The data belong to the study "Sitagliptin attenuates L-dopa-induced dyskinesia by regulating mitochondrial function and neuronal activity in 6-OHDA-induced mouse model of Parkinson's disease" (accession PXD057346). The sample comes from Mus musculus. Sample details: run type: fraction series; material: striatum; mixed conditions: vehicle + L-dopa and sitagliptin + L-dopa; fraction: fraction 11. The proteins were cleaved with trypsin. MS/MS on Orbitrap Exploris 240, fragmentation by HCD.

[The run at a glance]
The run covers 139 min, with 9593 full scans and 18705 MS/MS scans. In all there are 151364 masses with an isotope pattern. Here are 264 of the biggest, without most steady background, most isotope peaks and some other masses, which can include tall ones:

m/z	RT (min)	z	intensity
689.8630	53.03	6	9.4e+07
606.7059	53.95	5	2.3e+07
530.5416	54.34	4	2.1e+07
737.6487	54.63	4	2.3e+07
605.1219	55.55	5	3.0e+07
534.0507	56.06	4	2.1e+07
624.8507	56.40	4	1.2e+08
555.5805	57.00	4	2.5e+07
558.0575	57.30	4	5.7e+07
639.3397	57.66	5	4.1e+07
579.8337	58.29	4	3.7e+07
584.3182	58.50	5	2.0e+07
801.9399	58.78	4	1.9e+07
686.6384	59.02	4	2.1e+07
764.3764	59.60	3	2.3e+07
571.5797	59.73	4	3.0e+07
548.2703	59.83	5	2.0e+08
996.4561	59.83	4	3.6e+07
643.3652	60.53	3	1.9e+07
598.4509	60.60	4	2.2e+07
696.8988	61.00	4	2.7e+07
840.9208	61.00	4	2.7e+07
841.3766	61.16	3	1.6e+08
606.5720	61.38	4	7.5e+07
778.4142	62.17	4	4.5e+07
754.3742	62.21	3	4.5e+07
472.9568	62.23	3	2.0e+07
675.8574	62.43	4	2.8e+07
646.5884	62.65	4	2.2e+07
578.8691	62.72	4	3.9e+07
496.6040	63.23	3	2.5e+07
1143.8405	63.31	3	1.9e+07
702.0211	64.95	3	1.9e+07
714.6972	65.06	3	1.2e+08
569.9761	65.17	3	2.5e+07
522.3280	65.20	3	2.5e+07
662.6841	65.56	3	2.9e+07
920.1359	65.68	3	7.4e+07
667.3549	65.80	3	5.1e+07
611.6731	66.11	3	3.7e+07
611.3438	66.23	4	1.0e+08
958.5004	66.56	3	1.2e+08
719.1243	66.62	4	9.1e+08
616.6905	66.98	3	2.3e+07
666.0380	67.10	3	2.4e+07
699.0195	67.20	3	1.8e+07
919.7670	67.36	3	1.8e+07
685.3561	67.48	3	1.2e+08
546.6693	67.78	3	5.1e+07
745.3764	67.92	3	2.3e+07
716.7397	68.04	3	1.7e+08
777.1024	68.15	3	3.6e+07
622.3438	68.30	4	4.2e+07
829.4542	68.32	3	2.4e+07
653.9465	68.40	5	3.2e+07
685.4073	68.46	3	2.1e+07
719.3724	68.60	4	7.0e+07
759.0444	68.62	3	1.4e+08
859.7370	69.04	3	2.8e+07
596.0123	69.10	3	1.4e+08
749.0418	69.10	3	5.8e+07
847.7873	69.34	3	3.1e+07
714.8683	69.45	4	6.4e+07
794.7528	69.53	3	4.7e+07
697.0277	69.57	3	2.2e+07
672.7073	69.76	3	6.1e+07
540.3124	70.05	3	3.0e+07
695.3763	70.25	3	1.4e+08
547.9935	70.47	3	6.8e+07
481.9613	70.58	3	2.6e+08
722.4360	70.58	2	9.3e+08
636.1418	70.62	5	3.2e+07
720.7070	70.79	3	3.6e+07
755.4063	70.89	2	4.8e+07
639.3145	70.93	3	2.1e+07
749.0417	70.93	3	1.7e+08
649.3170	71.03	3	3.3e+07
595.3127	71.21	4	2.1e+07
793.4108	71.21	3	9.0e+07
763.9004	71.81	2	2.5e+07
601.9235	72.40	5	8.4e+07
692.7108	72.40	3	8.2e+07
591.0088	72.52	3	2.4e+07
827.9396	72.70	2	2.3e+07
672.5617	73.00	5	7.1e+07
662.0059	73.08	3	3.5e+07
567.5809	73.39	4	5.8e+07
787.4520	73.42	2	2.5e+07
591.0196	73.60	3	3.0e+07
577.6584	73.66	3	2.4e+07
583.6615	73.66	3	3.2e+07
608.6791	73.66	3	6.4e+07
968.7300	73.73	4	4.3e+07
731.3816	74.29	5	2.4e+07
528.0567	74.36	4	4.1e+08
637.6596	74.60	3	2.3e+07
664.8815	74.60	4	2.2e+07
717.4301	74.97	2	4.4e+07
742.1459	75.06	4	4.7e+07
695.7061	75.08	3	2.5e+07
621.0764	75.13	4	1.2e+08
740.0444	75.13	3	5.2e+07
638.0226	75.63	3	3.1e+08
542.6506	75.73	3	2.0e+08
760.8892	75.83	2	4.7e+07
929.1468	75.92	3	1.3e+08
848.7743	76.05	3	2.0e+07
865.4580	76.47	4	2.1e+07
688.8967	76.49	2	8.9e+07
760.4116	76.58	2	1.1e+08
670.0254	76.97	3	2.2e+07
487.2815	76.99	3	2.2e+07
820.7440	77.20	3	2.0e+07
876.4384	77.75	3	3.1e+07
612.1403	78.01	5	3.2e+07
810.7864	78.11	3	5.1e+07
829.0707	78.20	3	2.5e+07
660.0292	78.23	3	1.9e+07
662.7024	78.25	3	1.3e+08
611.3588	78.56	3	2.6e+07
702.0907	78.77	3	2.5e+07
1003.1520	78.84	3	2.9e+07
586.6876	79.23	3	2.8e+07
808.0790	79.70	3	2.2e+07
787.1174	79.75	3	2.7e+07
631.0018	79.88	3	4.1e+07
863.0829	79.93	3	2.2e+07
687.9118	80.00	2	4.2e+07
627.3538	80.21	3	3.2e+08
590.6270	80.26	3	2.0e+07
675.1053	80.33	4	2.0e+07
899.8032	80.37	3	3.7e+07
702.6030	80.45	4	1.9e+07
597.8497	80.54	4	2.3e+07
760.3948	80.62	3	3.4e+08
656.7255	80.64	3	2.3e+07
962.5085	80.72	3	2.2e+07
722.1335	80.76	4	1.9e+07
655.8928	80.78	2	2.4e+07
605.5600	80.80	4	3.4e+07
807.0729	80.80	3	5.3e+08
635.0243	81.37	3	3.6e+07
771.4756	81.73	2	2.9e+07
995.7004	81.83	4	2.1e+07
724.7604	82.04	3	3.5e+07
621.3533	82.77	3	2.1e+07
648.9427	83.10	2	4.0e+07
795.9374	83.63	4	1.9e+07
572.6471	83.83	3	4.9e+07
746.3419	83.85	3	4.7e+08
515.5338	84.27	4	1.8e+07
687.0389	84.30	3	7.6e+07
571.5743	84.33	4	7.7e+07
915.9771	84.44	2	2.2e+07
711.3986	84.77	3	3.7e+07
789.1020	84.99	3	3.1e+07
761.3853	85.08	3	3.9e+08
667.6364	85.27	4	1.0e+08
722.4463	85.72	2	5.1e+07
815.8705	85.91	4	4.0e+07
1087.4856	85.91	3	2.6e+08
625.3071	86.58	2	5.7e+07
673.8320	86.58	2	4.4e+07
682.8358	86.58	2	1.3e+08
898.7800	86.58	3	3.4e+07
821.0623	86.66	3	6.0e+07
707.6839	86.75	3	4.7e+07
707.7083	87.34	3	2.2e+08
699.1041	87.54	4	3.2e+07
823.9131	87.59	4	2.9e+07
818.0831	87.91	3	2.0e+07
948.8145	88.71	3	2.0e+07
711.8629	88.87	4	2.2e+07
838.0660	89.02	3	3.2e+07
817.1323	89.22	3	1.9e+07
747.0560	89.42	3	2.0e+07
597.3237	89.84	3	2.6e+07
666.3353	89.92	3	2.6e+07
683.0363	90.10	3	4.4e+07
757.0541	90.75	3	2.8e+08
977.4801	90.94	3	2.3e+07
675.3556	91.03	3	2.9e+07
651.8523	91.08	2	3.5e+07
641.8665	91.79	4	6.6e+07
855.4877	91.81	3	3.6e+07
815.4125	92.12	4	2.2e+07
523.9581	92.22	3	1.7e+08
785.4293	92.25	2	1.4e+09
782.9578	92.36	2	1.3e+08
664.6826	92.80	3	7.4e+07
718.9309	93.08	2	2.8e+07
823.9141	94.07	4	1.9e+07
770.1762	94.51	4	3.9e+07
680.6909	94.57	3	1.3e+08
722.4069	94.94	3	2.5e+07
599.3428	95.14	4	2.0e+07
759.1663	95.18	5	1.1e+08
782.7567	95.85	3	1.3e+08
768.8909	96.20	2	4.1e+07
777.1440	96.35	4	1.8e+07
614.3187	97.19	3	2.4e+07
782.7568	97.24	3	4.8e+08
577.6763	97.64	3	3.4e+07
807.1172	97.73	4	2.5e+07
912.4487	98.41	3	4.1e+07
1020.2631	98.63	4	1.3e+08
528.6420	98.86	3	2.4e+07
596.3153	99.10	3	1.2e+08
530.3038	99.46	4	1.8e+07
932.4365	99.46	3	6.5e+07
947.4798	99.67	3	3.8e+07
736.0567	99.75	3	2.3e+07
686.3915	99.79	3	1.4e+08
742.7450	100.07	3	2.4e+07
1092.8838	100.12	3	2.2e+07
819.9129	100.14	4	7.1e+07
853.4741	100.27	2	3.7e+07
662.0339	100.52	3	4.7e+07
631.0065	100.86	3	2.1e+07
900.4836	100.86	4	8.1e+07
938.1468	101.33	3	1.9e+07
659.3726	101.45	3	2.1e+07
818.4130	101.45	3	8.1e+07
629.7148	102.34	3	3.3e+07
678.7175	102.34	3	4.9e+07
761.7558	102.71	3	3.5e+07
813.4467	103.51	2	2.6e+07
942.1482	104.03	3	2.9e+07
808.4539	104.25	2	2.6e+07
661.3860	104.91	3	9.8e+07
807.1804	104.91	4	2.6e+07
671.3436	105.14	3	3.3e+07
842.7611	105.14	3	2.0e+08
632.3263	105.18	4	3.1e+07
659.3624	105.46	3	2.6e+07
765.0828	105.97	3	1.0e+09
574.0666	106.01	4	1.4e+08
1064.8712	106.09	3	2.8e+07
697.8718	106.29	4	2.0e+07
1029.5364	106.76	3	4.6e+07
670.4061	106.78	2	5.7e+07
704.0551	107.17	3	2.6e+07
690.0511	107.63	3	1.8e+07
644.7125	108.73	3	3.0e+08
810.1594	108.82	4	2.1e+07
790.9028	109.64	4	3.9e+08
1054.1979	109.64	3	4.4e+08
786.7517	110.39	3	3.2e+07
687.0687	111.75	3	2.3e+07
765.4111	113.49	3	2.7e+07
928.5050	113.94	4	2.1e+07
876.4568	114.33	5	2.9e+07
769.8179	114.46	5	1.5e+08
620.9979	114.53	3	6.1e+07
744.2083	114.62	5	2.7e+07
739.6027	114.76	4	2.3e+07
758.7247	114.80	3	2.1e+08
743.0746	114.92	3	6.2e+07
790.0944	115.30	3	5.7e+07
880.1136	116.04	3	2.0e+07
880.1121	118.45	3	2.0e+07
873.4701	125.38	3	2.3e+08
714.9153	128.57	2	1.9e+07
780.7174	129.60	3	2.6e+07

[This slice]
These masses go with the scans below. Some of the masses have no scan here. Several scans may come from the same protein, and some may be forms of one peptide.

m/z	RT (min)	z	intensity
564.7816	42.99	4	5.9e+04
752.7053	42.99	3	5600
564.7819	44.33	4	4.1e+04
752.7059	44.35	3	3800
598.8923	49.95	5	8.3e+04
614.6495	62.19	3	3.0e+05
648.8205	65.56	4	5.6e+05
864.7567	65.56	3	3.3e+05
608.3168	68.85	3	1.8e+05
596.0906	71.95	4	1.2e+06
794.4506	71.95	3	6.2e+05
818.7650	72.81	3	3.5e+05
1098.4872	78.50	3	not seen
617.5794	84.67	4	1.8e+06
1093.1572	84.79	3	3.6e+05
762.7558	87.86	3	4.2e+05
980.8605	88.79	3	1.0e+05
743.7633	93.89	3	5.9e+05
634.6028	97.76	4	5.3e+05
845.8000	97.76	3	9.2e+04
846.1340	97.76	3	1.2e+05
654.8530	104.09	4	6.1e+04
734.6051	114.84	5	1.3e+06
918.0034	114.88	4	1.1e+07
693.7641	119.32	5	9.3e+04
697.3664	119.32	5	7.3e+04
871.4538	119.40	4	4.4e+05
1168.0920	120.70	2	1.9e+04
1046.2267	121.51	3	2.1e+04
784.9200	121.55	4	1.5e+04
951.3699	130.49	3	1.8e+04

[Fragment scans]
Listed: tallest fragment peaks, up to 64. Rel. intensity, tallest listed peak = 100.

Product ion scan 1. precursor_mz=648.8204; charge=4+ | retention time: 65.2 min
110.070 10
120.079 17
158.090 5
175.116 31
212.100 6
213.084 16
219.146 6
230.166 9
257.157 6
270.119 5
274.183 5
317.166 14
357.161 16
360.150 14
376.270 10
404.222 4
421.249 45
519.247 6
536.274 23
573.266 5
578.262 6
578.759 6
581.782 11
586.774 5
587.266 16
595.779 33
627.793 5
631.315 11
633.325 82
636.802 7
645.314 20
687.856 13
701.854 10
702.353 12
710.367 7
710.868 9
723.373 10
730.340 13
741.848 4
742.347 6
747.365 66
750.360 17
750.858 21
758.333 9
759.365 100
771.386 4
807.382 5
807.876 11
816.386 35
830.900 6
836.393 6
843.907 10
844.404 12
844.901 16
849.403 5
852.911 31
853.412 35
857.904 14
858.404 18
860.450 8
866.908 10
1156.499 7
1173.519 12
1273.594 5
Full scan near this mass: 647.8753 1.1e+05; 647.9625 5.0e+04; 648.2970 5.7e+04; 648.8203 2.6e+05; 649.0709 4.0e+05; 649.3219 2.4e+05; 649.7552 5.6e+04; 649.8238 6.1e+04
Assigned peaks:
m/z 759.365: b12(2+)
m/z 633.325: y5
m/z 747.365: y6
m/z 421.249: y3
m/z 816.386: b13(2+)
m/z 595.779: b9(2+)
m/z 175.116: y1
m/z 536.274: y4
m/z 750.858: b12-NH3(2+)
m/z 645.314: b10(2+)
m/z 858.404: b14-NH3(2+)
m/z 120.079: imm F
m/z 750.360: b12-H2O(2+)
m/z 213.084: internal PD
m/z 587.266: b9-NH3(2+)
m/z 857.904: b14-H2O(2+)
m/z 317.166: y5(2+)
m/z 360.150: internal PDF
m/z 730.340: y6-NH3
m/z 702.353: b11(2+) M+1
m/z 1173.519: b9-NH3
m/z 807.876: b13-NH3(2+)
m/z 701.854: b11(2+)
m/z 866.908: b14(2+)
m/z 860.450: y7
m/z 636.802: b10-NH3(2+)
m/z 519.247: y4-NH3
m/z 212.100: internal NP
m/z 257.157: y2-NH3
m/z 807.382: b13-H2O(2+)
m/z 274.183: y2
m/z 586.774: b9-H2O(2+)
m/z 158.090: y1-NH3
m/z 404.222: y3-NH3
Suggested sequence: QWREFGRTEVIDNTLNPDFVR
Estimated probability: 99%

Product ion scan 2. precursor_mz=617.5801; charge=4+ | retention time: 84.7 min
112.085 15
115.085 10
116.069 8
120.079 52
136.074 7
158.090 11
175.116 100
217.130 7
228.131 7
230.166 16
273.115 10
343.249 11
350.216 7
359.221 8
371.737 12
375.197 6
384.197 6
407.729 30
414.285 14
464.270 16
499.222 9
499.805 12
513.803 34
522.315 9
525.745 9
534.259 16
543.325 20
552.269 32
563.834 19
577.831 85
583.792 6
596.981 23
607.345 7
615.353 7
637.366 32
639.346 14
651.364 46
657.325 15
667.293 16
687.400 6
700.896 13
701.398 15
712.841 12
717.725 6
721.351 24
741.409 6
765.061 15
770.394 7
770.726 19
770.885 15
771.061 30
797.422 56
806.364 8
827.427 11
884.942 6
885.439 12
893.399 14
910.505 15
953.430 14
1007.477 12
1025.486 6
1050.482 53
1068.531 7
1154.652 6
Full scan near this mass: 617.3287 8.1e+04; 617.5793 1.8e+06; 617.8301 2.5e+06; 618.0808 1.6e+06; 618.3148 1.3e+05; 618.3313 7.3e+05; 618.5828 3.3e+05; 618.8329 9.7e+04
Assigned peaks:
m/z 175.116: y1
m/z 577.831: b8(2+)
m/z 797.422: b5-NH3
m/z 1050.482: y8-NH3
m/z 120.079: imm F
m/z 651.364: b9(2+)
m/z 513.803: b7(2+)
m/z 552.269: y4
m/z 407.729: b5(2+)
m/z 721.351: y11(2+)
m/z 543.325: b3
m/z 667.293: y5
m/z 534.259: y8(2+)
m/z 230.166: intact tag
m/z 464.270: b6(2+)
m/z 910.505: b6-NH3
m/z 701.398: b10(2+) M+1
m/z 770.885: y12(2+)
m/z 765.061: b17(3+)
m/z 657.325: y10(2+)
m/z 112.085: imm R-NH3
m/z 414.285: b2
m/z 639.346: b14(3+)
m/z 953.430: y7-NH3
m/z 700.896: b10(2+)
m/z 885.439: y14(2+) M+1
m/z 712.841: y11-NH3(2+)
m/z 343.249: b1
m/z 827.427: y13(2+)
m/z 158.090: y1-NH3
m/z 273.115: y2-NH3
m/z 525.745: y8-NH3(2+)
m/z 806.364: y6-NH3
m/z 228.131: internal VQ
m/z 136.074: imm Y
m/z 350.216: b4(2+)
m/z 583.792: y9(2+)
m/z 1154.652: b8
m/z 375.197: internal VQF
m/z 884.942: y14(2+)
Suggested sequence: [TMT6plex]-LAERDIVQFVPFRDYVDR
Estimated probability: 99%

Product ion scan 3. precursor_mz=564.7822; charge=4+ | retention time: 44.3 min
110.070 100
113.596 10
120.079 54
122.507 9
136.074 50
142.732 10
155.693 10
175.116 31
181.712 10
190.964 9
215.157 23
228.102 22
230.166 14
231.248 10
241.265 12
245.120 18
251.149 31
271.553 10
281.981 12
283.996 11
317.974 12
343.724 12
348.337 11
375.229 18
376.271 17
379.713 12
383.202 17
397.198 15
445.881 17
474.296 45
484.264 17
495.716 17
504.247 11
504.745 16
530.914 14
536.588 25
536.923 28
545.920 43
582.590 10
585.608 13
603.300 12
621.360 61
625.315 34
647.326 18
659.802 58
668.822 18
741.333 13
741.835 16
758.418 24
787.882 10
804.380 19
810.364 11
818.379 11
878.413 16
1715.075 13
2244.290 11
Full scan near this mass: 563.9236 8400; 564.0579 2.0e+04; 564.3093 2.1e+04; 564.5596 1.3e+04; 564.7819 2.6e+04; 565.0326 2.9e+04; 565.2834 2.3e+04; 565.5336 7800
Assigned peaks:
m/z 110.070: imm H
m/z 621.360: y5
m/z 659.802: b9-NH3(2+)
m/z 120.079: imm F
m/z 136.074: imm Y
m/z 474.296: y4
m/z 545.920: b11(3+)
m/z 625.315: y10(2+)
m/z 175.116: y1
m/z 251.149: b2(2+)
m/z 758.418: y6
m/z 245.120: y2-NH3
m/z 375.229: y3
m/z 647.326: b3-NH3
m/z 484.264: b2-NH3
m/z 445.881: b9(3+)
m/z 878.413: y14(2+)
m/z 741.835: b10-NH3(2+) M+1
m/z 397.198: b4(2+)
m/z 230.166: intact tag
m/z 741.333: b10-NH3(2+)
m/z 379.713: y6(2+)
m/z 818.379: b11(2+)
m/z 504.247: b6(2+)
m/z 787.882: y13-H2O(2+)
Suggested sequence: [TMT6plex]-RDYEVDGRDYHFVISR
Estimated probability: 99%

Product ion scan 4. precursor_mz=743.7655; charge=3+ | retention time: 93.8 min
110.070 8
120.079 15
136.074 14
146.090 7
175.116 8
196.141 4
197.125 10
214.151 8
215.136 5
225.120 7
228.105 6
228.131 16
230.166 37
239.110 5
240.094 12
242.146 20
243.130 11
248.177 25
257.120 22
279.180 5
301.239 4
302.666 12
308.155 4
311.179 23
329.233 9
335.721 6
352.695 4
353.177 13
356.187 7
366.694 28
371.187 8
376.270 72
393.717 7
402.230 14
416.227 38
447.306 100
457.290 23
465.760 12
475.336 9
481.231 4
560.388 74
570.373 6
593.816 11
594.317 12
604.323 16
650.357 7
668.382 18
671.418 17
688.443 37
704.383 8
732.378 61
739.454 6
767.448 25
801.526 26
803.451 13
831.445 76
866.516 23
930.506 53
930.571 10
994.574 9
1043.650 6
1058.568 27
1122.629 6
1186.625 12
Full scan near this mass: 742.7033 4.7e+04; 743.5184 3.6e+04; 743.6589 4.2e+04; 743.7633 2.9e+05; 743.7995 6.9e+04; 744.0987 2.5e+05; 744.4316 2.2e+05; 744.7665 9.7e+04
Assigned peaks:
m/z 447.306: y2
m/z 831.445: b5
m/z 560.388: y3
m/z 376.270: y1
m/z 732.378: b4
m/z 930.506: b6
m/z 230.166: intact tag
m/z 688.443: y4
m/z 1058.568: b7
m/z 801.526: y5
m/z 767.448: b5-CH4SO
m/z 457.290: b2
m/z 866.516: b6-CH4SO
m/z 257.120: internal QQ
m/z 242.146: internal QL
m/z 668.382: b4-CH4SO
m/z 671.418: y4-NH3
m/z 228.131: internal QV
m/z 604.323: b3
m/z 353.177: internal QLE-H2O
m/z 803.451: a5
m/z 1186.625: b8
m/z 243.130: internal LE
m/z 930.571: y6
m/z 329.233: b1
m/z 994.574: b7-CH4SO
m/z 371.187: internal QLE
m/z 214.151: internal QL-CO
m/z 704.383: a4
m/z 225.120: internal LE-H2O
m/z 356.187: internal VQQ
m/z 1122.629: b8-CH4SO
m/z 1043.650: y7
m/z 215.136: internal LE-CO
m/z 301.239: a1
Suggested sequence: [TMT6plex]-VQM[Oxidation]QVVQQLEIQLAK[TMT6plex]
Estimated probability: 50%
Runners-up: [TMT6plex]-VQM[Oxidation]QVVQQLELQLAK[TMT6plex] - 50%

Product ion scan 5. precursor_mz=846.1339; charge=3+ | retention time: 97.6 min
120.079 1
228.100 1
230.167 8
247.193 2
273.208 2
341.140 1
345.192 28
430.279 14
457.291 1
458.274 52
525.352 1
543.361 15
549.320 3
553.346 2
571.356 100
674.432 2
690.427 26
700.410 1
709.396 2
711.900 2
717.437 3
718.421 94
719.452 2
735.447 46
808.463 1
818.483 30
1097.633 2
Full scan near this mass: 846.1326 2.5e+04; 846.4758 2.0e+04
Assigned peaks: none made
Suggested sequence: unidentified

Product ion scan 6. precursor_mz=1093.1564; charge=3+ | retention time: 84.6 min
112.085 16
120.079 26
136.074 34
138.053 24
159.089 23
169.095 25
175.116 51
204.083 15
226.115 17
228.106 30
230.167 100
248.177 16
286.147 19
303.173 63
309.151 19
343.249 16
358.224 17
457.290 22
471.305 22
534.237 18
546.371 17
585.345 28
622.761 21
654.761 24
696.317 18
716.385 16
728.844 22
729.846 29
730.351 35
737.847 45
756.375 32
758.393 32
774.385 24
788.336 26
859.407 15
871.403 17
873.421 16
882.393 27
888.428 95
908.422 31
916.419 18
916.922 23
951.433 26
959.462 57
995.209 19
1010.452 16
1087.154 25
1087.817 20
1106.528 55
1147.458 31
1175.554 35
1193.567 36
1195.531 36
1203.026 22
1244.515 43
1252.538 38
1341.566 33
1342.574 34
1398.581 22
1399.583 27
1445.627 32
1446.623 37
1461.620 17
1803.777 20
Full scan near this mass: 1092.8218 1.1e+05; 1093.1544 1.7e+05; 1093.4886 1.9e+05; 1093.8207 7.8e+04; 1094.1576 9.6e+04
Assigned peaks:
m/z 230.167: intact tag
m/z 888.428: b7
m/z 959.462: b8
m/z 1106.528: b9
m/z 175.116: y1
m/z 1244.515: y24-NH3(2+)
m/z 1193.567: b10
m/z 1175.554: b10-H2O
m/z 1342.574: y12-CH4SO M+1
m/z 1341.566: y12-CH4SO
m/z 756.375: b6-NH3
m/z 1147.458: y10-CH4SO
m/z 585.345: b4
m/z 1399.583: y13-CH4SO M+1
m/z 120.079: imm F
m/z 1087.154: precursor-H2O(3+)
m/z 654.761: y11(2+)
m/z 471.305: b3
m/z 1398.581: y13-CH4SO
m/z 622.761: y11-CH4SO(2+)
m/z 534.237: y4
m/z 358.224: b2
m/z 871.403: b7-NH3
m/z 226.115: internal PAG
m/z 716.385: b5
m/z 112.085: imm R-NH3
Suggested sequence: [TMT6plex]-GAINMGDAFSPAPAGTQGPPPM[Oxidation]MGMNMNNR
Estimated probability: 30%
Runners-up: [TMT6plex]-GAINMGDAFSPAPAGTQGPPPMM[Oxidation]GMNMNNR - 30%; [TMT6plex]-GAINMGDAFSPAPAGTQGPPPMMGM[Oxidation]NMNNR - 25%

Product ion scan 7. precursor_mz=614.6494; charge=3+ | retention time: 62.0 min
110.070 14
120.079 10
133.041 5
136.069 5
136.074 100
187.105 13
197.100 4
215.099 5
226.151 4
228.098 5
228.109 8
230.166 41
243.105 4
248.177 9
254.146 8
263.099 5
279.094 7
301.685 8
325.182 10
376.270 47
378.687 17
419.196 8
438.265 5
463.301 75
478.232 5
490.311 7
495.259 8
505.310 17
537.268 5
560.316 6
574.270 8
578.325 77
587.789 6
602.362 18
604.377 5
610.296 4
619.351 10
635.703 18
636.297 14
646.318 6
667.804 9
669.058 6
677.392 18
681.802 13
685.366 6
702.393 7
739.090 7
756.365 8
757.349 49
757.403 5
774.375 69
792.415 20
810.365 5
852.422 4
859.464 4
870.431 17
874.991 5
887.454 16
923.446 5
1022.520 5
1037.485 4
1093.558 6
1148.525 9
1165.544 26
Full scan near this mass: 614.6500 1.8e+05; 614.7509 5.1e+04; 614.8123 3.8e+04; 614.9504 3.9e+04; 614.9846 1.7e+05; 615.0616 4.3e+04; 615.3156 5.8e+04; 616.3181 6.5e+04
Assigned peaks:
m/z 136.074: imm Y
m/z 578.325: y3
m/z 463.301: y2
m/z 774.375: b6
m/z 757.349: b6-NH3
m/z 376.270: y1
m/z 230.166: intact tag
m/z 1165.544: b9
m/z 792.415: y5
m/z 677.392: y4
m/z 870.431: b7-NH3
m/z 378.687: b6-H2O(2+)
m/z 887.454: b7
m/z 681.802: b11-NH3(2+)
m/z 187.105: internal DV-CO
m/z 120.079: imm F
m/z 1148.525: b9-NH3
m/z 495.259: b4-NH3
m/z 419.196: internal RFD
m/z 756.365: b6-H2O
m/z 574.270: b9-H2O(2+)
m/z 279.094: internal YD
m/z 560.316: y3-H2O
m/z 263.099: internal FD
m/z 215.099: internal DV
m/z 859.464: a7
m/z 243.105: b2
Suggested sequence: QNLRFDLYDVDSK[TMT6plex]
Estimated probability: 99%

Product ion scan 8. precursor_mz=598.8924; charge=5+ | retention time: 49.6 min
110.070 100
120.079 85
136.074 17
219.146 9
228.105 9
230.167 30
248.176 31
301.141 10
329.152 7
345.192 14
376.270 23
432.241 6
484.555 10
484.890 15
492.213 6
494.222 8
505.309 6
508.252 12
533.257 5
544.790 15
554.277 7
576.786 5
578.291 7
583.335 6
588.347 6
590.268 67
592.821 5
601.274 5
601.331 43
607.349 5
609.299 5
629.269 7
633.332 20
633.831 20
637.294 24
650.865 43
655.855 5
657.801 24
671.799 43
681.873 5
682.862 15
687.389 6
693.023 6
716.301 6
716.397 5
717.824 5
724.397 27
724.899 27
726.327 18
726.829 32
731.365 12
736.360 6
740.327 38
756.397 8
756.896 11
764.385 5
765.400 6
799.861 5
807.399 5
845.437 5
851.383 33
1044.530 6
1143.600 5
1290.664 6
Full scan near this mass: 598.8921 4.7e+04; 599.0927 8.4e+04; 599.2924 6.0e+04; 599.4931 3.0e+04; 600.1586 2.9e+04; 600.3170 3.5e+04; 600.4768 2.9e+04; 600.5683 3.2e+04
Assigned peaks:
m/z 110.070: imm H
m/z 120.079: imm F
m/z 590.268: b8(2+)
m/z 601.331: y8-CH4SO(2+)
m/z 650.865: y9-CH4SO(2+)
m/z 671.799: b9(2+)
m/z 740.327: b10(2+)
m/z 851.383: b5
m/z 230.167: intact tag
m/z 724.899: y10-CH4SO(2+) M+1
m/z 724.397: y10-CH4SO(2+)
m/z 637.294: b3
m/z 376.270: y1
m/z 633.831: y8(2+) M+1
m/z 633.332: y8(2+)
m/z 136.074: imm Y
m/z 682.862: y9(2+)
m/z 544.790: y7-CH4SO(2+)
m/z 345.192: b1
m/z 508.252: b2
m/z 756.896: y10(2+) M+1
m/z 756.397: y10(2+)
m/z 329.152: internal DGR
m/z 505.309: y2
m/z 492.213: internal GRDY
m/z 588.347: y3-CH4SO
m/z 736.360: b4
m/z 576.786: y7(2+)
m/z 609.299: a3
Suggested sequence: [TMT6plex]-DYEVDGRDYHFVISREQM[Oxidation]EK[TMT6plex]
Estimated probability: 99%

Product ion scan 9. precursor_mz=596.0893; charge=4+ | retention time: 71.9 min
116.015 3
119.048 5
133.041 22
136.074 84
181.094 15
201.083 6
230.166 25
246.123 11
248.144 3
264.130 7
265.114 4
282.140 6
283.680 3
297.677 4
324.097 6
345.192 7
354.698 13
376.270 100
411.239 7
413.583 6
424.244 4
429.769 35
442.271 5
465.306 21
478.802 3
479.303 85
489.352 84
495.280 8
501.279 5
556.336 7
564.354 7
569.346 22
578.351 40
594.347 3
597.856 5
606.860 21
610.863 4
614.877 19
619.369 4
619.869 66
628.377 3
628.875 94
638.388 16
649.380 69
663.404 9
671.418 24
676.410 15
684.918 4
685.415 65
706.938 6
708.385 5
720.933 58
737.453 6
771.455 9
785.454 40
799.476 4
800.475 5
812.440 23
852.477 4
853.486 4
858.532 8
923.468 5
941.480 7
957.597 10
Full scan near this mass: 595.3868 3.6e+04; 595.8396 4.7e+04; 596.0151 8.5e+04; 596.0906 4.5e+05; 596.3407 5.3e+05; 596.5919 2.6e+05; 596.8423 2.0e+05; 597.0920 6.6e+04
Assigned peaks:
m/z 376.270: y1
m/z 628.875: b8(2+)
m/z 479.303: b5(2+)
m/z 136.074: imm Y
m/z 489.352: y2
m/z 649.380: y3
m/z 619.869: b8-H2O(2+)
m/z 685.415: b9(2+)
m/z 720.933: b10(2+)
m/z 578.351: b7(2+)
m/z 785.454: b11(2+)
m/z 429.769: b4(2+)
m/z 230.166: intact tag
m/z 812.440: y4
m/z 569.346: b7-H2O(2+)
m/z 133.041: imm C(cam)
m/z 676.410: b9-H2O(2+)
m/z 957.597: b5
m/z 858.532: b4
m/z 941.480: y5
m/z 345.192: b1
m/z 324.097: internal YC[Carbamidomethyl]
m/z 201.083: internal AE
m/z 923.468: y5-H2O
m/z 501.279: b3
Suggested sequence: [TMT6plex]-DGVK[TMT6plex]VPTTLAEYC[Carbamidomethyl]IK[TMT6plex]
Estimated probability: 99%
Another precursor seems to contribute: [TMT6plex]-GHAVNLLDVPVPVAR [z=3] - b2 424.244, y4 442.271, b3 495.280, b4 594.347, y6 638.388, b5 708.385, y7 737.453, y8 852.477

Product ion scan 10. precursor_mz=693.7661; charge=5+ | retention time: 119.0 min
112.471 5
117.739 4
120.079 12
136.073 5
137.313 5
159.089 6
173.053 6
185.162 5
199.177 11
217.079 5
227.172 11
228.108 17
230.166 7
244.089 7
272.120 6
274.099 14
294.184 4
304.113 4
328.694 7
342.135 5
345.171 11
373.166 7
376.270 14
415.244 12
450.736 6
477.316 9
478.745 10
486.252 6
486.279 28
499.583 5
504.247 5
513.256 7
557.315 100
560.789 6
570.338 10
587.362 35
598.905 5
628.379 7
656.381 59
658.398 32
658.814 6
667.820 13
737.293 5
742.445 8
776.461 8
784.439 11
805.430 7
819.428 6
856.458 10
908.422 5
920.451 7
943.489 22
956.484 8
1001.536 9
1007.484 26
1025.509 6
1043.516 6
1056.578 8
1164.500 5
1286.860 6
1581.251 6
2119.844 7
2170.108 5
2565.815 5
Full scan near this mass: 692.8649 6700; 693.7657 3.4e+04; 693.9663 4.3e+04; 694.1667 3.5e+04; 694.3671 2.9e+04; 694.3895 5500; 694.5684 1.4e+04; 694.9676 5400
Assigned peaks: none made
Suggested sequence: unknown

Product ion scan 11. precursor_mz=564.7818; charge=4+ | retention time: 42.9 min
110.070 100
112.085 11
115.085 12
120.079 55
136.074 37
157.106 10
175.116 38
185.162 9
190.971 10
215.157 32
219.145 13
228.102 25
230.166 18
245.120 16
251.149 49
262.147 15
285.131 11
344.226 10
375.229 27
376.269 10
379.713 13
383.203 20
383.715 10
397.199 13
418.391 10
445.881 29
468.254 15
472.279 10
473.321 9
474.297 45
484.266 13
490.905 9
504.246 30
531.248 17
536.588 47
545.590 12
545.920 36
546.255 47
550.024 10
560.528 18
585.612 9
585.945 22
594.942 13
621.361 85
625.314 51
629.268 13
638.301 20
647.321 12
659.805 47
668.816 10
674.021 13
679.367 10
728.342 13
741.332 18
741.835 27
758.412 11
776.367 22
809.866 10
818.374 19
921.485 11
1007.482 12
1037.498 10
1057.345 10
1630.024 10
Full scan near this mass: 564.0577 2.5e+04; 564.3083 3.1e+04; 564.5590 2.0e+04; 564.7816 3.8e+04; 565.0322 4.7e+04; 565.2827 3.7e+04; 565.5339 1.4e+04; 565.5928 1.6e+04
Same precursor as scan 3. Shared peaks include scan 3's b11(3+), y1, y3, y4, y5, y6, y6(2+) and y10(2+).
Assigned peaks:
m/z 110.070: imm H
m/z 621.361: y5
m/z 120.079: imm F
m/z 625.314: y10(2+)
m/z 251.149: b2(2+)
m/z 546.255: b11(3+) M+1
m/z 659.805: b9-NH3(2+)
m/z 474.297: y4
m/z 175.116: y1
m/z 136.074: imm Y
m/z 545.920: b11(3+)
m/z 504.246: b6(2+)
m/z 445.881: b9(3+)
m/z 741.835: b10-NH3(2+) M+1
m/z 375.229: y3
m/z 585.945: y14(3+)
m/z 776.367: b4-NH3
m/z 818.374: b11(2+)
m/z 560.528: precursor-NH3(4+)
m/z 741.332: b10-NH3(2+)
m/z 230.166: intact tag
m/z 245.120: y2-NH3
m/z 262.147: y2
m/z 379.713: y6(2+)
m/z 484.266: b2-NH3
m/z 397.199: b4(2+)
m/z 594.942: b12(3+)
m/z 1007.482: b6
m/z 647.321: b3-NH3
m/z 285.131: internal HF
m/z 112.085: imm R-NH3
m/z 758.412: y6
m/z 921.485: y7
m/z 157.106: y1-H2O
m/z 809.866: b11-NH3(2+)
Suggested sequence: [TMT6plex]-RDYEVDGRDYHFVISR
Estimated probability: 99%

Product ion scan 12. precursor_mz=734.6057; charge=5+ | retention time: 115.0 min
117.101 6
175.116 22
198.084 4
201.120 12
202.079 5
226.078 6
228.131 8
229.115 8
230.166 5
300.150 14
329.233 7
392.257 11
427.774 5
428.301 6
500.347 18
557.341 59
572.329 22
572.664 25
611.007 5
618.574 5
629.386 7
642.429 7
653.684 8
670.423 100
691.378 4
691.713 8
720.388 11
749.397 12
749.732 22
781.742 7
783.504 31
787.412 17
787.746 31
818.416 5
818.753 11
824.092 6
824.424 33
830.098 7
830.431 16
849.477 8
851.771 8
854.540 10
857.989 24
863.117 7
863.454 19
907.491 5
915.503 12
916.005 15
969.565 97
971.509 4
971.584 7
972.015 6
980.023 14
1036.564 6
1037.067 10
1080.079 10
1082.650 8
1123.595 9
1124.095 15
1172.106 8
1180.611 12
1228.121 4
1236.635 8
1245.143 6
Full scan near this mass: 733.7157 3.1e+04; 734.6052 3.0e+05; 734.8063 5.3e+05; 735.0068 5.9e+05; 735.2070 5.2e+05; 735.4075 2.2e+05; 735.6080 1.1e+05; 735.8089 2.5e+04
Assigned peaks:
m/z 670.423: b4
m/z 969.565: b7
m/z 557.341: b3
m/z 783.504: b5
m/z 787.746: y18(3+) M+1
m/z 572.664: y12(3+) M+1
m/z 857.989: y12(2+)
m/z 175.116: y1
m/z 572.329: y12(3+)
m/z 749.732: y17(3+) M+1
m/z 863.454: y20(3+) M+1
m/z 500.347: y4
m/z 787.412: y18(3+)
m/z 830.431: y19(3+) M+1
m/z 1124.095: y17(2+) M+1
m/z 916.005: y13(2+) M+1
m/z 300.150: internal LAD
m/z 980.023: y14(2+)
m/z 1180.611: y18(2+)
m/z 201.120: internal SL
m/z 749.397: y17(3+)
m/z 915.503: y13(2+)
m/z 720.388: y16(3+)
m/z 1037.067: y15(2+) M+1
m/z 1080.079: y16(2+)
m/z 854.540: b6
m/z 1123.595: y17(2+)
m/z 849.477: y12-NH3(2+)
m/z 1082.650: b8
m/z 691.713: y15(3+) M+1
m/z 1172.106: y18-NH3(2+)
m/z 653.684: y14(3+)
m/z 229.115: internal VE
m/z 228.131: internal VQ
m/z 629.386: y8(2+)
m/z 329.233: b1
m/z 863.117: y20(3+)
m/z 830.098: y19(3+)
m/z 642.429: a4
m/z 1036.564: y15(2+)
m/z 972.015: y14-NH3(2+) M+1
m/z 428.301: b2
m/z 202.079: internal NS
m/z 230.166: intact tag
m/z 971.509: y14-NH3(2+)
m/z 691.378: y15(3+)
Suggested sequence: [TMT6plex]-VVELLADIVQNSSLEDSQIEK[TMT6plex]ERDVILR
Estimated probability: 99%

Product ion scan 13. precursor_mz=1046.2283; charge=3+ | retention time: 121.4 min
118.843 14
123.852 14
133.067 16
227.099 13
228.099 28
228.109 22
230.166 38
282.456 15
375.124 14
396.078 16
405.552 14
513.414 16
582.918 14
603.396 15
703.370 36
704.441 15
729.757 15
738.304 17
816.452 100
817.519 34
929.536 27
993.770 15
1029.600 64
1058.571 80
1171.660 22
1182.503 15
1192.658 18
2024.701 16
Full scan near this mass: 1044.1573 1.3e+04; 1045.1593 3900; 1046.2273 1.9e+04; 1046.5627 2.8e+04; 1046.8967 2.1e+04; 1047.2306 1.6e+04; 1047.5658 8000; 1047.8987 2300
Assigned peaks:
m/z 816.452: b6
m/z 1058.571: b8
m/z 1029.600: y7
m/z 230.166: intact tag
m/z 703.370: b5
m/z 817.519: y5
m/z 929.536: b7
m/z 1171.660: b9
m/z 1192.658: y8
m/z 603.396: y3
m/z 704.441: y4
m/z 227.099: internal PE
Suggested sequence: [TMT6plex]-EISSGLLEIISPPESYYPDLTNLK[TMT6plex]
Estimated probability: 90%

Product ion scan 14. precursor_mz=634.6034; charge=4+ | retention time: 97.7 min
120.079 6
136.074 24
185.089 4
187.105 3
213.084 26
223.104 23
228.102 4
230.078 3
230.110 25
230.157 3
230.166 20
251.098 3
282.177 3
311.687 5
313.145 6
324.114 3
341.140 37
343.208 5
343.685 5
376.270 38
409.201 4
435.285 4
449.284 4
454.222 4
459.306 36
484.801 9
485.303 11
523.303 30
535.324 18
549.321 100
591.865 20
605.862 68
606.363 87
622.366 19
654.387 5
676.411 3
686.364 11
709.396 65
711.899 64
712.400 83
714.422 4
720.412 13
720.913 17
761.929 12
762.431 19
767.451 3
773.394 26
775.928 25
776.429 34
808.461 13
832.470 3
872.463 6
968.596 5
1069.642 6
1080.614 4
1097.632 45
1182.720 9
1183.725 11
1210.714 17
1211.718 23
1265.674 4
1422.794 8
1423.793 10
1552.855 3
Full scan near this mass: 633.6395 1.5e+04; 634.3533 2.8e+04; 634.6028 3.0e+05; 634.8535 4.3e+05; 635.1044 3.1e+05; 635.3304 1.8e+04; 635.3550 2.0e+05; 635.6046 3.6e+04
Assigned peaks:
m/z 549.321: b8(2+)
m/z 606.363: b9(2+) M+1
m/z 712.400: b11(2+) M+1
m/z 605.862: b9(2+)
m/z 709.396: y4-CH4SO
m/z 711.899: b11(2+)
m/z 1097.632: b8
m/z 376.270: y1
m/z 341.140: internal PDQ
m/z 459.306: y2-CH4SO
m/z 776.429: b12(2+) M+1
m/z 523.303: y2
m/z 213.084: internal PD
m/z 773.394: y4
m/z 775.928: b12(2+)
m/z 136.074: imm Y
m/z 1211.718: b9 M+1
m/z 223.104: internal SY-CO
m/z 230.166: intact tag
m/z 622.366: y3-CH4SO
m/z 1210.714: b9
m/z 808.461: y5-CH4SO
m/z 686.364: y3
m/z 485.303: b7(2+) M+1
m/z 1183.725: a9 M+1
m/z 1423.793: b11 M+1
m/z 1182.720: a9
m/z 484.801: b7(2+)
m/z 1422.794: b11
m/z 872.463: y5
m/z 1069.642: a8
m/z 343.208: b4(2+)
m/z 968.596: b7
m/z 311.687: y3-CH4SO(2+)
m/z 654.387: b10(2+)
m/z 343.685: y3(2+)
m/z 449.284: b6(2+)
m/z 185.089: internal PD-CO
m/z 454.222: internal IPDQ
m/z 1080.614: b8-NH3
m/z 251.098: internal SY
m/z 832.470: b13(2+)
m/z 187.105: internal VS
m/z 767.451: b5-NH3
Suggested sequence: [TMT6plex]-LARDVLAEIPDQLVSYM[Oxidation]K[TMT6plex]
Estimated probability: 99%

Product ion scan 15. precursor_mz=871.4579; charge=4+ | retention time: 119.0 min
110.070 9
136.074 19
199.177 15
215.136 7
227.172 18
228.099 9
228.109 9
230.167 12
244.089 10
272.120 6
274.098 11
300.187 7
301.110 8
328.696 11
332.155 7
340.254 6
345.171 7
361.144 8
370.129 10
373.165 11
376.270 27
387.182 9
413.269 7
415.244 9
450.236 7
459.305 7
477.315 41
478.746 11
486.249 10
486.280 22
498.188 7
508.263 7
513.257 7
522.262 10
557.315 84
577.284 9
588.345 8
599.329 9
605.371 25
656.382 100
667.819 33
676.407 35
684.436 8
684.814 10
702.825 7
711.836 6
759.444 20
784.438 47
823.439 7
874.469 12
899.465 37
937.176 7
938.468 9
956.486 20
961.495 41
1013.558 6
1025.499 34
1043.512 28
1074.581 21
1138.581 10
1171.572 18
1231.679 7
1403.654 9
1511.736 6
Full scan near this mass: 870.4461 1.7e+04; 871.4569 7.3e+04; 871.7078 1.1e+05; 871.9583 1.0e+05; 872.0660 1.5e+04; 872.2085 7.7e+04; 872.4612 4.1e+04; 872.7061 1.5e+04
Assigned peaks:
m/z 656.382: b5
m/z 557.315: b4
m/z 784.438: b6
m/z 477.315: y2
m/z 961.495: y7-CH4SO
m/z 899.465: b7
m/z 676.407: y4
m/z 1025.499: y7
m/z 1043.512: b9
m/z 376.270: y1
m/z 605.371: y3
m/z 486.280: b3
m/z 1074.581: y8-CH4SO
m/z 956.486: b8
m/z 759.444: y5-CH4SO
m/z 136.074: imm Y
m/z 1171.572: b10
m/z 227.172: internal LL
m/z 199.177: internal LL-CO
m/z 874.469: y6-CH4SO
m/z 230.167: intact tag
m/z 274.098: internal TDG
m/z 373.165: internal TDGV
m/z 1138.581: y8
m/z 244.089: internal QD
m/z 415.244: b2
m/z 387.182: internal ITDG
m/z 1403.654: b12-H2O
m/z 938.468: y6
m/z 301.110: internal QDG
m/z 588.345: y3-NH3
m/z 459.305: y2-H2O
m/z 300.187: internal SVL
m/z 413.269: internal SVLL
m/z 215.136: internal IT
m/z 823.439: y5
m/z 513.257: y7(2+)
m/z 340.254: internal LLI
m/z 272.120: internal DGV
Suggested sequence: [TMT6plex]-NAAAVQDGSQYSVLLIITDGVISDM[Oxidation]AQTK[TMT6plex]
Estimated probability: 99%

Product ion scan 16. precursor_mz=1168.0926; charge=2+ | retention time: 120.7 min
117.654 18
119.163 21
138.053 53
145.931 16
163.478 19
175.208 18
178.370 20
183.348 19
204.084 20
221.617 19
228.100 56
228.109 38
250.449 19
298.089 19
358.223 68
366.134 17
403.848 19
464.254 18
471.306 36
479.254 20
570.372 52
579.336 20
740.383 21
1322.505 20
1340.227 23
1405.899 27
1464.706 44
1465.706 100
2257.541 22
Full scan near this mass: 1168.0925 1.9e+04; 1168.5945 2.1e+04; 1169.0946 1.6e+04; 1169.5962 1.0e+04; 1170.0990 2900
Assigned peaks: none made
Suggested sequence: not identified

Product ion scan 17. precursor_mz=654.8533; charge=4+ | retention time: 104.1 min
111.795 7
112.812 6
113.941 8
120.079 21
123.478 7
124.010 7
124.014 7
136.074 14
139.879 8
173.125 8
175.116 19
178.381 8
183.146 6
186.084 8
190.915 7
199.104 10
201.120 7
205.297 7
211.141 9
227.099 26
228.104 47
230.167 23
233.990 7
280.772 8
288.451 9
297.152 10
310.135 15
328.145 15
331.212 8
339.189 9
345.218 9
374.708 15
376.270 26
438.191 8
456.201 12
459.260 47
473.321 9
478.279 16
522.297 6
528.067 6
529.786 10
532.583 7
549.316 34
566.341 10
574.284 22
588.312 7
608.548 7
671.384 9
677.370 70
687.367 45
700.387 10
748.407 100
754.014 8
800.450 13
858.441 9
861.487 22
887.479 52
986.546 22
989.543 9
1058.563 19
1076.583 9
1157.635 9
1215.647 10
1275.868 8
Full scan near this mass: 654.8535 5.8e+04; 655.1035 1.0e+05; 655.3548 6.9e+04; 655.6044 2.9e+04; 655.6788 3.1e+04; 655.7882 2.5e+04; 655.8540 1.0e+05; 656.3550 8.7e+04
Assigned peaks:
m/z 748.407: b5
m/z 677.370: b4
m/z 887.479: y8
m/z 459.260: y4
m/z 687.367: y6
m/z 549.316: b3
m/z 227.099: internal PE
m/z 230.167: intact tag
m/z 986.546: y9
m/z 574.284: y5
m/z 861.487: b6
m/z 120.079: imm F
m/z 1058.563: b8-H2O
m/z 175.116: y1
m/z 478.279: b2
m/z 328.145: internal PET
m/z 310.135: internal PET-H2O
m/z 800.450: y7
m/z 456.201: internal PETQ
m/z 199.104: internal PE-CO
m/z 1215.647: y11
m/z 1076.583: b8
m/z 989.543: b7
m/z 1157.635: b9-H2O
m/z 345.218: y3
m/z 331.212: b1
m/z 173.125: internal SI-CO
m/z 201.120: internal SI
Suggested sequence: [TMT6plex]-TFAQALQSVPETQVSILDNGLR
Estimated probability: 99%

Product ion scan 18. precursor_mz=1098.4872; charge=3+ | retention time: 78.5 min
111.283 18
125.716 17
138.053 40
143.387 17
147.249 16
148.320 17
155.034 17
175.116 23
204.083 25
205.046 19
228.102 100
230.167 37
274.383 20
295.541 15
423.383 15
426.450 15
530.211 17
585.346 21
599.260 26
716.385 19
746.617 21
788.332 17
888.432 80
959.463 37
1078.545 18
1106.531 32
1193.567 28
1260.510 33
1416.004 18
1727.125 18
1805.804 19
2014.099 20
Assigned peaks:
m/z 888.432: b7
m/z 959.463: b8
m/z 230.167: intact tag
m/z 1260.510: y11-CH4SO
m/z 1106.531: b9
m/z 1193.567: b10
m/z 175.116: y1
m/z 585.346: b4
m/z 716.385: b5
m/z 1078.545: a9
m/z 788.332: y7-CH4SO
Suggested sequence: [TMT6plex]-GAINMGDAFSPAPAGTQGPPPM[Oxidation]MGMNM[Oxidation]NNR
Estimated probability: 10%
Runners-up: [TMT6plex]-GAINMGDAFSPAPAGTQGPPPM[Oxidation]MGM[Oxidation]NMNNR - 10%; [TMT6plex]-GAINMGDAFSPAPAGTQGPPPMM[Oxidation]GMNM[Oxidation]NNR - 10%; [TMT6plex]-GAINMGDAFSPAPAGTQGPPPMM[Oxidation]GM[Oxidation]NMNNR - 10%

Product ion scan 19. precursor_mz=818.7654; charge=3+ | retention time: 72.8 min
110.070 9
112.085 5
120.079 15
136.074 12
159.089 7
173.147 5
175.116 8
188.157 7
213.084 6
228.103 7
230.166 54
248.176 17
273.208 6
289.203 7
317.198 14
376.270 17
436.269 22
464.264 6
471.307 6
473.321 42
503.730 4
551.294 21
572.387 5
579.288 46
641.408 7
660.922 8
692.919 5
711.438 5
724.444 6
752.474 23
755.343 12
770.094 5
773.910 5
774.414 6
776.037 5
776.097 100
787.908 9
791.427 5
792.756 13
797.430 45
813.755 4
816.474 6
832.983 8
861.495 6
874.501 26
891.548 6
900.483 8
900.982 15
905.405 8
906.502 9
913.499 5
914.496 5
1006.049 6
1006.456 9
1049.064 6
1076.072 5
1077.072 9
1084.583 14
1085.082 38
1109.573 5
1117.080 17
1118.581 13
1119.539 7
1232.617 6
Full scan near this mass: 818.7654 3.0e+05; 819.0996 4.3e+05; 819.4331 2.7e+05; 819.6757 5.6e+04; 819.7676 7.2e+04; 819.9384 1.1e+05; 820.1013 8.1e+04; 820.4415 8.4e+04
Assigned peaks:
m/z 230.166: intact tag
m/z 579.288: b3
m/z 797.430: precursor-CH4SO(3+)
m/z 473.321: y2
m/z 752.474: y5-CH4SO
m/z 436.269: a2
m/z 551.294: a3
m/z 376.270: y1
m/z 120.079: imm F
m/z 317.198: b1
m/z 1006.456: b8-CH4SO
m/z 660.922: y10-CH4SO(2+)
m/z 905.405: b7-CH4SO
m/z 1119.539: b9-CH4SO
m/z 289.203: a1
m/z 1232.617: b10-CH4SO
m/z 464.264: b2
m/z 816.474: y5
m/z 692.919: y10(2+)
m/z 572.387: y3
m/z 112.085: imm R-NH3
Suggested sequence: [TMT6plex]-SFDM[Oxidation]GGETLLSVRPM[Oxidation]VPK[TMT6plex]
Estimated probability: 90%

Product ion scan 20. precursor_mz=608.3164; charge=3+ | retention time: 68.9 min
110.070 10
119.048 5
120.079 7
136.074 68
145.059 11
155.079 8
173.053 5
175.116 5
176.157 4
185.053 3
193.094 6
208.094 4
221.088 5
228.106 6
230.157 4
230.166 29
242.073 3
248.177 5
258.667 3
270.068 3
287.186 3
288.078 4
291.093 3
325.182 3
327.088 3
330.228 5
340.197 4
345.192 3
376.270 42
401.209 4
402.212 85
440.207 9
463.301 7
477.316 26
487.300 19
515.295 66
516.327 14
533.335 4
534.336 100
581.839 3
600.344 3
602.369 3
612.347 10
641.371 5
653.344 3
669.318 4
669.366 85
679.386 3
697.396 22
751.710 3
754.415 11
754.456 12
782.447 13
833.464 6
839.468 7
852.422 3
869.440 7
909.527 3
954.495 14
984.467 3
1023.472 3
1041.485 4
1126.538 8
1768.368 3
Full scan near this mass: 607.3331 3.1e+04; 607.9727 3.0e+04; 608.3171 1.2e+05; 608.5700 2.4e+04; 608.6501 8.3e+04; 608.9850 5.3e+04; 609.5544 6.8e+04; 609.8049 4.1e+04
Assigned peaks:
m/z 534.336: y3
m/z 669.366: b5
m/z 402.212: b2
m/z 136.074: imm Y
m/z 515.295: b3
m/z 376.270: y1
m/z 230.166: intact tag
m/z 477.316: y2
m/z 697.396: y4
m/z 487.300: a3
m/z 954.495: b8
m/z 516.327: y3-H2O
m/z 782.447: b6
m/z 754.456: a6
m/z 145.059: internal GD-CO
m/z 754.415: y5
m/z 612.347: b4
m/z 440.207: internal PGLGD
m/z 155.079: internal PG
m/z 1126.538: b10
m/z 839.468: b7
m/z 869.440: y6
m/z 193.094: internal GY-CO
m/z 221.088: internal GY
m/z 641.371: a5
m/z 173.053: internal GD
m/z 288.078: internal GDD
m/z 1041.485: y8
m/z 340.197: y4-H2O(2+)
m/z 230.157: y2-H2O(2+)
m/z 258.667: y3-H2O(2+)
m/z 1023.472: y8-H2O
m/z 984.467: y7
m/z 287.186: b1
m/z 679.386: y4-H2O
m/z 325.182: internal PGLG
m/z 852.422: y6-NH3
Suggested sequence: [TMT6plex]-GDIPGLGDDGYGTK[TMT6plex]
Estimated probability: 99%

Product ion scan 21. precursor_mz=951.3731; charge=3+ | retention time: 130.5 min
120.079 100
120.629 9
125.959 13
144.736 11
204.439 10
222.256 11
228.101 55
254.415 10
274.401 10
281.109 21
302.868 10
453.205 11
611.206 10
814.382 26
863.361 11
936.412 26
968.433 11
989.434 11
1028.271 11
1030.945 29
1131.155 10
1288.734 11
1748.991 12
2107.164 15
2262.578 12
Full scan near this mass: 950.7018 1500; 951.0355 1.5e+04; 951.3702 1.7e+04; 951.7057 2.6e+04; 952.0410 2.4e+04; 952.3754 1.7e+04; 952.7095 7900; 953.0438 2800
Assigned peaks: none made
Suggested sequence: unidentified

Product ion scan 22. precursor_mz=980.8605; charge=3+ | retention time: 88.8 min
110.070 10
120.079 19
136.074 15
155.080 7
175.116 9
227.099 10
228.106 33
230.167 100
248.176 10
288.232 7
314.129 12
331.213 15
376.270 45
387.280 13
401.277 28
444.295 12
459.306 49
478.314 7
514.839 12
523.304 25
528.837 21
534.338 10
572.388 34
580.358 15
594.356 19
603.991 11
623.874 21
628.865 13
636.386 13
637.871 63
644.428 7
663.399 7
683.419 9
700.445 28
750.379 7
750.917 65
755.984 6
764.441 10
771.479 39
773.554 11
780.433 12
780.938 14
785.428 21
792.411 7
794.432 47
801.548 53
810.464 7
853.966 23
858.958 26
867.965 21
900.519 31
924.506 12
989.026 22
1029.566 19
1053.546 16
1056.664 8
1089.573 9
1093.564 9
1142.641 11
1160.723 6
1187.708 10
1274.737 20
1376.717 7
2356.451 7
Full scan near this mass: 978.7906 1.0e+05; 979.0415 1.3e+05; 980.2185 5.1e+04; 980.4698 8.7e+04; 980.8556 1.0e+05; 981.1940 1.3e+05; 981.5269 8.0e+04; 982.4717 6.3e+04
Assigned peaks:
m/z 230.167: intact tag
m/z 750.917: b10(2+)
m/z 637.871: b8(2+)
m/z 801.548: b3
m/z 459.306: y2-CH4SO
m/z 794.432: b11(2+)
m/z 376.270: y1
m/z 771.479: y5-CH4SO
m/z 572.388: y3-CH4SO
m/z 900.519: y6-CH4SO
m/z 700.445: y4-CH4SO
m/z 401.277: b3(2+)
m/z 858.958: b12-H2O(2+)
m/z 523.304: y2
m/z 989.026: b14(2+)
m/z 785.428: b11-H2O(2+)
m/z 867.965: b12(2+)
m/z 528.837: b6(2+)
m/z 1274.737: b8
m/z 120.079: imm F
m/z 594.356: b7(2+)
m/z 1029.566: y7-CH4SO
m/z 1053.546: b15(2+)
m/z 331.213: b1
m/z 628.865: b8-H2O(2+)
m/z 636.386: y3
m/z 444.295: b2
m/z 924.506: b13(2+)
m/z 314.129: internal SPE
m/z 1142.641: y8-CH4SO
m/z 773.554: a3
m/z 227.099: internal PE
m/z 764.441: y4
m/z 1187.708: b7
m/z 1093.564: y7
m/z 1056.664: b6
m/z 155.080: internal PG
m/z 478.314: b5(2+)
Suggested sequence: [TMT6plex]-TLK[TMT6plex]PGTMSPESFLEEAQIM[Oxidation]K[TMT6plex]
Estimated probability: 99%

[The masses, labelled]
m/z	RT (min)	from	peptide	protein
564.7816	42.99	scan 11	[TMT6plex]-RDYEVDGRDYHFVISR	Dlg2
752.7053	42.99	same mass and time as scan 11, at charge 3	[TMT6plex]-RDYEVDGRDYHFVISR	Dlg2
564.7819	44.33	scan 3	[TMT6plex]-RDYEVDGRDYHFVISR	Dlg2
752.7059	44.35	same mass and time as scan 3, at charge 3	[TMT6plex]-RDYEVDGRDYHFVISR	Dlg2
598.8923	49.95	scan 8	[TMT6plex]-DYEVDGRDYHFVISREQM[Oxidation]EK[TMT6plex]	Dlg2
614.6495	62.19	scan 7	QNLRFDLYDVDSK[TMT6plex]	Cpne5
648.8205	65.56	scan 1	QWREFGRTEVIDNTLNPDFVR	Cpne5
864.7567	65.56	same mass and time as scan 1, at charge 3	QWREFGRTEVIDNTLNPDFVR	Cpne5
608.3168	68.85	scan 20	[TMT6plex]-GDIPGLGDDGYGTK[TMT6plex]	Dlg2
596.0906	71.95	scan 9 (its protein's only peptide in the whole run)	[TMT6plex]-DGVK[TMT6plex]VPTTLAEYC[Carbamidomethyl]IK[TMT6plex]	Ube2r2 (rests on one peptide)
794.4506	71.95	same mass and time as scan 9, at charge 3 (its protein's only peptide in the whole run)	[TMT6plex]-DGVK[TMT6plex]VPTTLAEYC[Carbamidomethyl]IK[TMT6plex]	Ube2r2 (rests on one peptide)
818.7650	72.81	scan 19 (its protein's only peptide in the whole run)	[TMT6plex]-SFDM[Oxidation]GGETLLSVRPM[Oxidation]VPK[TMT6plex]	Kcnq5 (rests on one peptide)
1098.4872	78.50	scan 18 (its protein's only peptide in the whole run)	[TMT6plex]-GAINMGDAFSPAPAGTQGPPPM[Oxidation]MGMNM[Oxidation]NNR (only a guess)	Pspc1, if the peptide is right (rests on one peptide)
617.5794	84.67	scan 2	[TMT6plex]-LAERDIVQFVPFRDYVDR	Cpne5
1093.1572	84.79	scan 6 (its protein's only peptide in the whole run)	[TMT6plex]-GAINMGDAFSPAPAGTQGPPPM[Oxidation]MGMNMNNR (site uncertain)	Pspc1 (rests on one peptide)
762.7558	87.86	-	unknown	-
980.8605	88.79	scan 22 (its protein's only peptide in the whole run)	[TMT6plex]-TLK[TMT6plex]PGTMSPESFLEEAQIM[Oxidation]K[TMT6plex]	Fyn (rests on one peptide)
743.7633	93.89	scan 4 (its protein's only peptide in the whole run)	[TMT6plex]-VQM[Oxidation]QVVQQLEIQLAK[TMT6plex] (I or L uncertain)	Foxp4 (or a close relative) (rests on one peptide)
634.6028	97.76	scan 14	[TMT6plex]-LARDVLAEIPDQLVSYM[Oxidation]K[TMT6plex]	Cpne5
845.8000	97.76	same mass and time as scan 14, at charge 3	[TMT6plex]-LARDVLAEIPDQLVSYM[Oxidation]K[TMT6plex]	Cpne5
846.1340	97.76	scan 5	unknown	-
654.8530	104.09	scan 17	[TMT6plex]-TFAQALQSVPETQVSILDNGLR	Uqcrc1
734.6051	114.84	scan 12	[TMT6plex]-VVELLADIVQNSSLEDSQIEK[TMT6plex]ERDVILR	Uqcrc1
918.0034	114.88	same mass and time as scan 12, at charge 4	[TMT6plex]-VVELLADIVQNSSLEDSQIEK[TMT6plex]ERDVILR	Uqcrc1
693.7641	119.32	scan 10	unknown	-
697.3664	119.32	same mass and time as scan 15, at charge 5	[TMT6plex]-NAAAVQDGSQYSVLLIITDGVISDM[Oxidation]AQTK[TMT6plex]	Cpne5
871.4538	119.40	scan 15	[TMT6plex]-NAAAVQDGSQYSVLLIITDGVISDM[Oxidation]AQTK[TMT6plex]	Cpne5
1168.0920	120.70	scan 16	unknown	-
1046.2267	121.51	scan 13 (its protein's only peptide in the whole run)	[TMT6plex]-EISSGLLEIISPPESYYPDLTNLK[TMT6plex]	Mgat4a (rests on one peptide)
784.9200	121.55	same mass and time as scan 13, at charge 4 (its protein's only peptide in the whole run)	[TMT6plex]-EISSGLLEIISPPESYYPDLTNLK[TMT6plex]	Mgat4a (rests on one peptide)
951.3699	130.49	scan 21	unknown	-

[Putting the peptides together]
- Scans 1, 2, 7, 14 and 15: 5 peptides of Copine-5 (Cpne5, Q8JZW4). These scans cover residues 58-78, 90-102, 444-472, 514-531 and 542-559 of its 593 residues.
- Scans 3, 8, 11 and 20: 3 peptides of Disks large homolog 2 (Dlg2, Q91XM9). These scans cover residues 626-639 and 699-719 of its 852 residues.
- Scans 12 and 17: 2 peptides of Cytochrome b-c1 complex subunit 1, mitochondrial (Uqcrc1, Q9CZ13). These scans cover residues 37-58 and 143-170 of its 480 residues.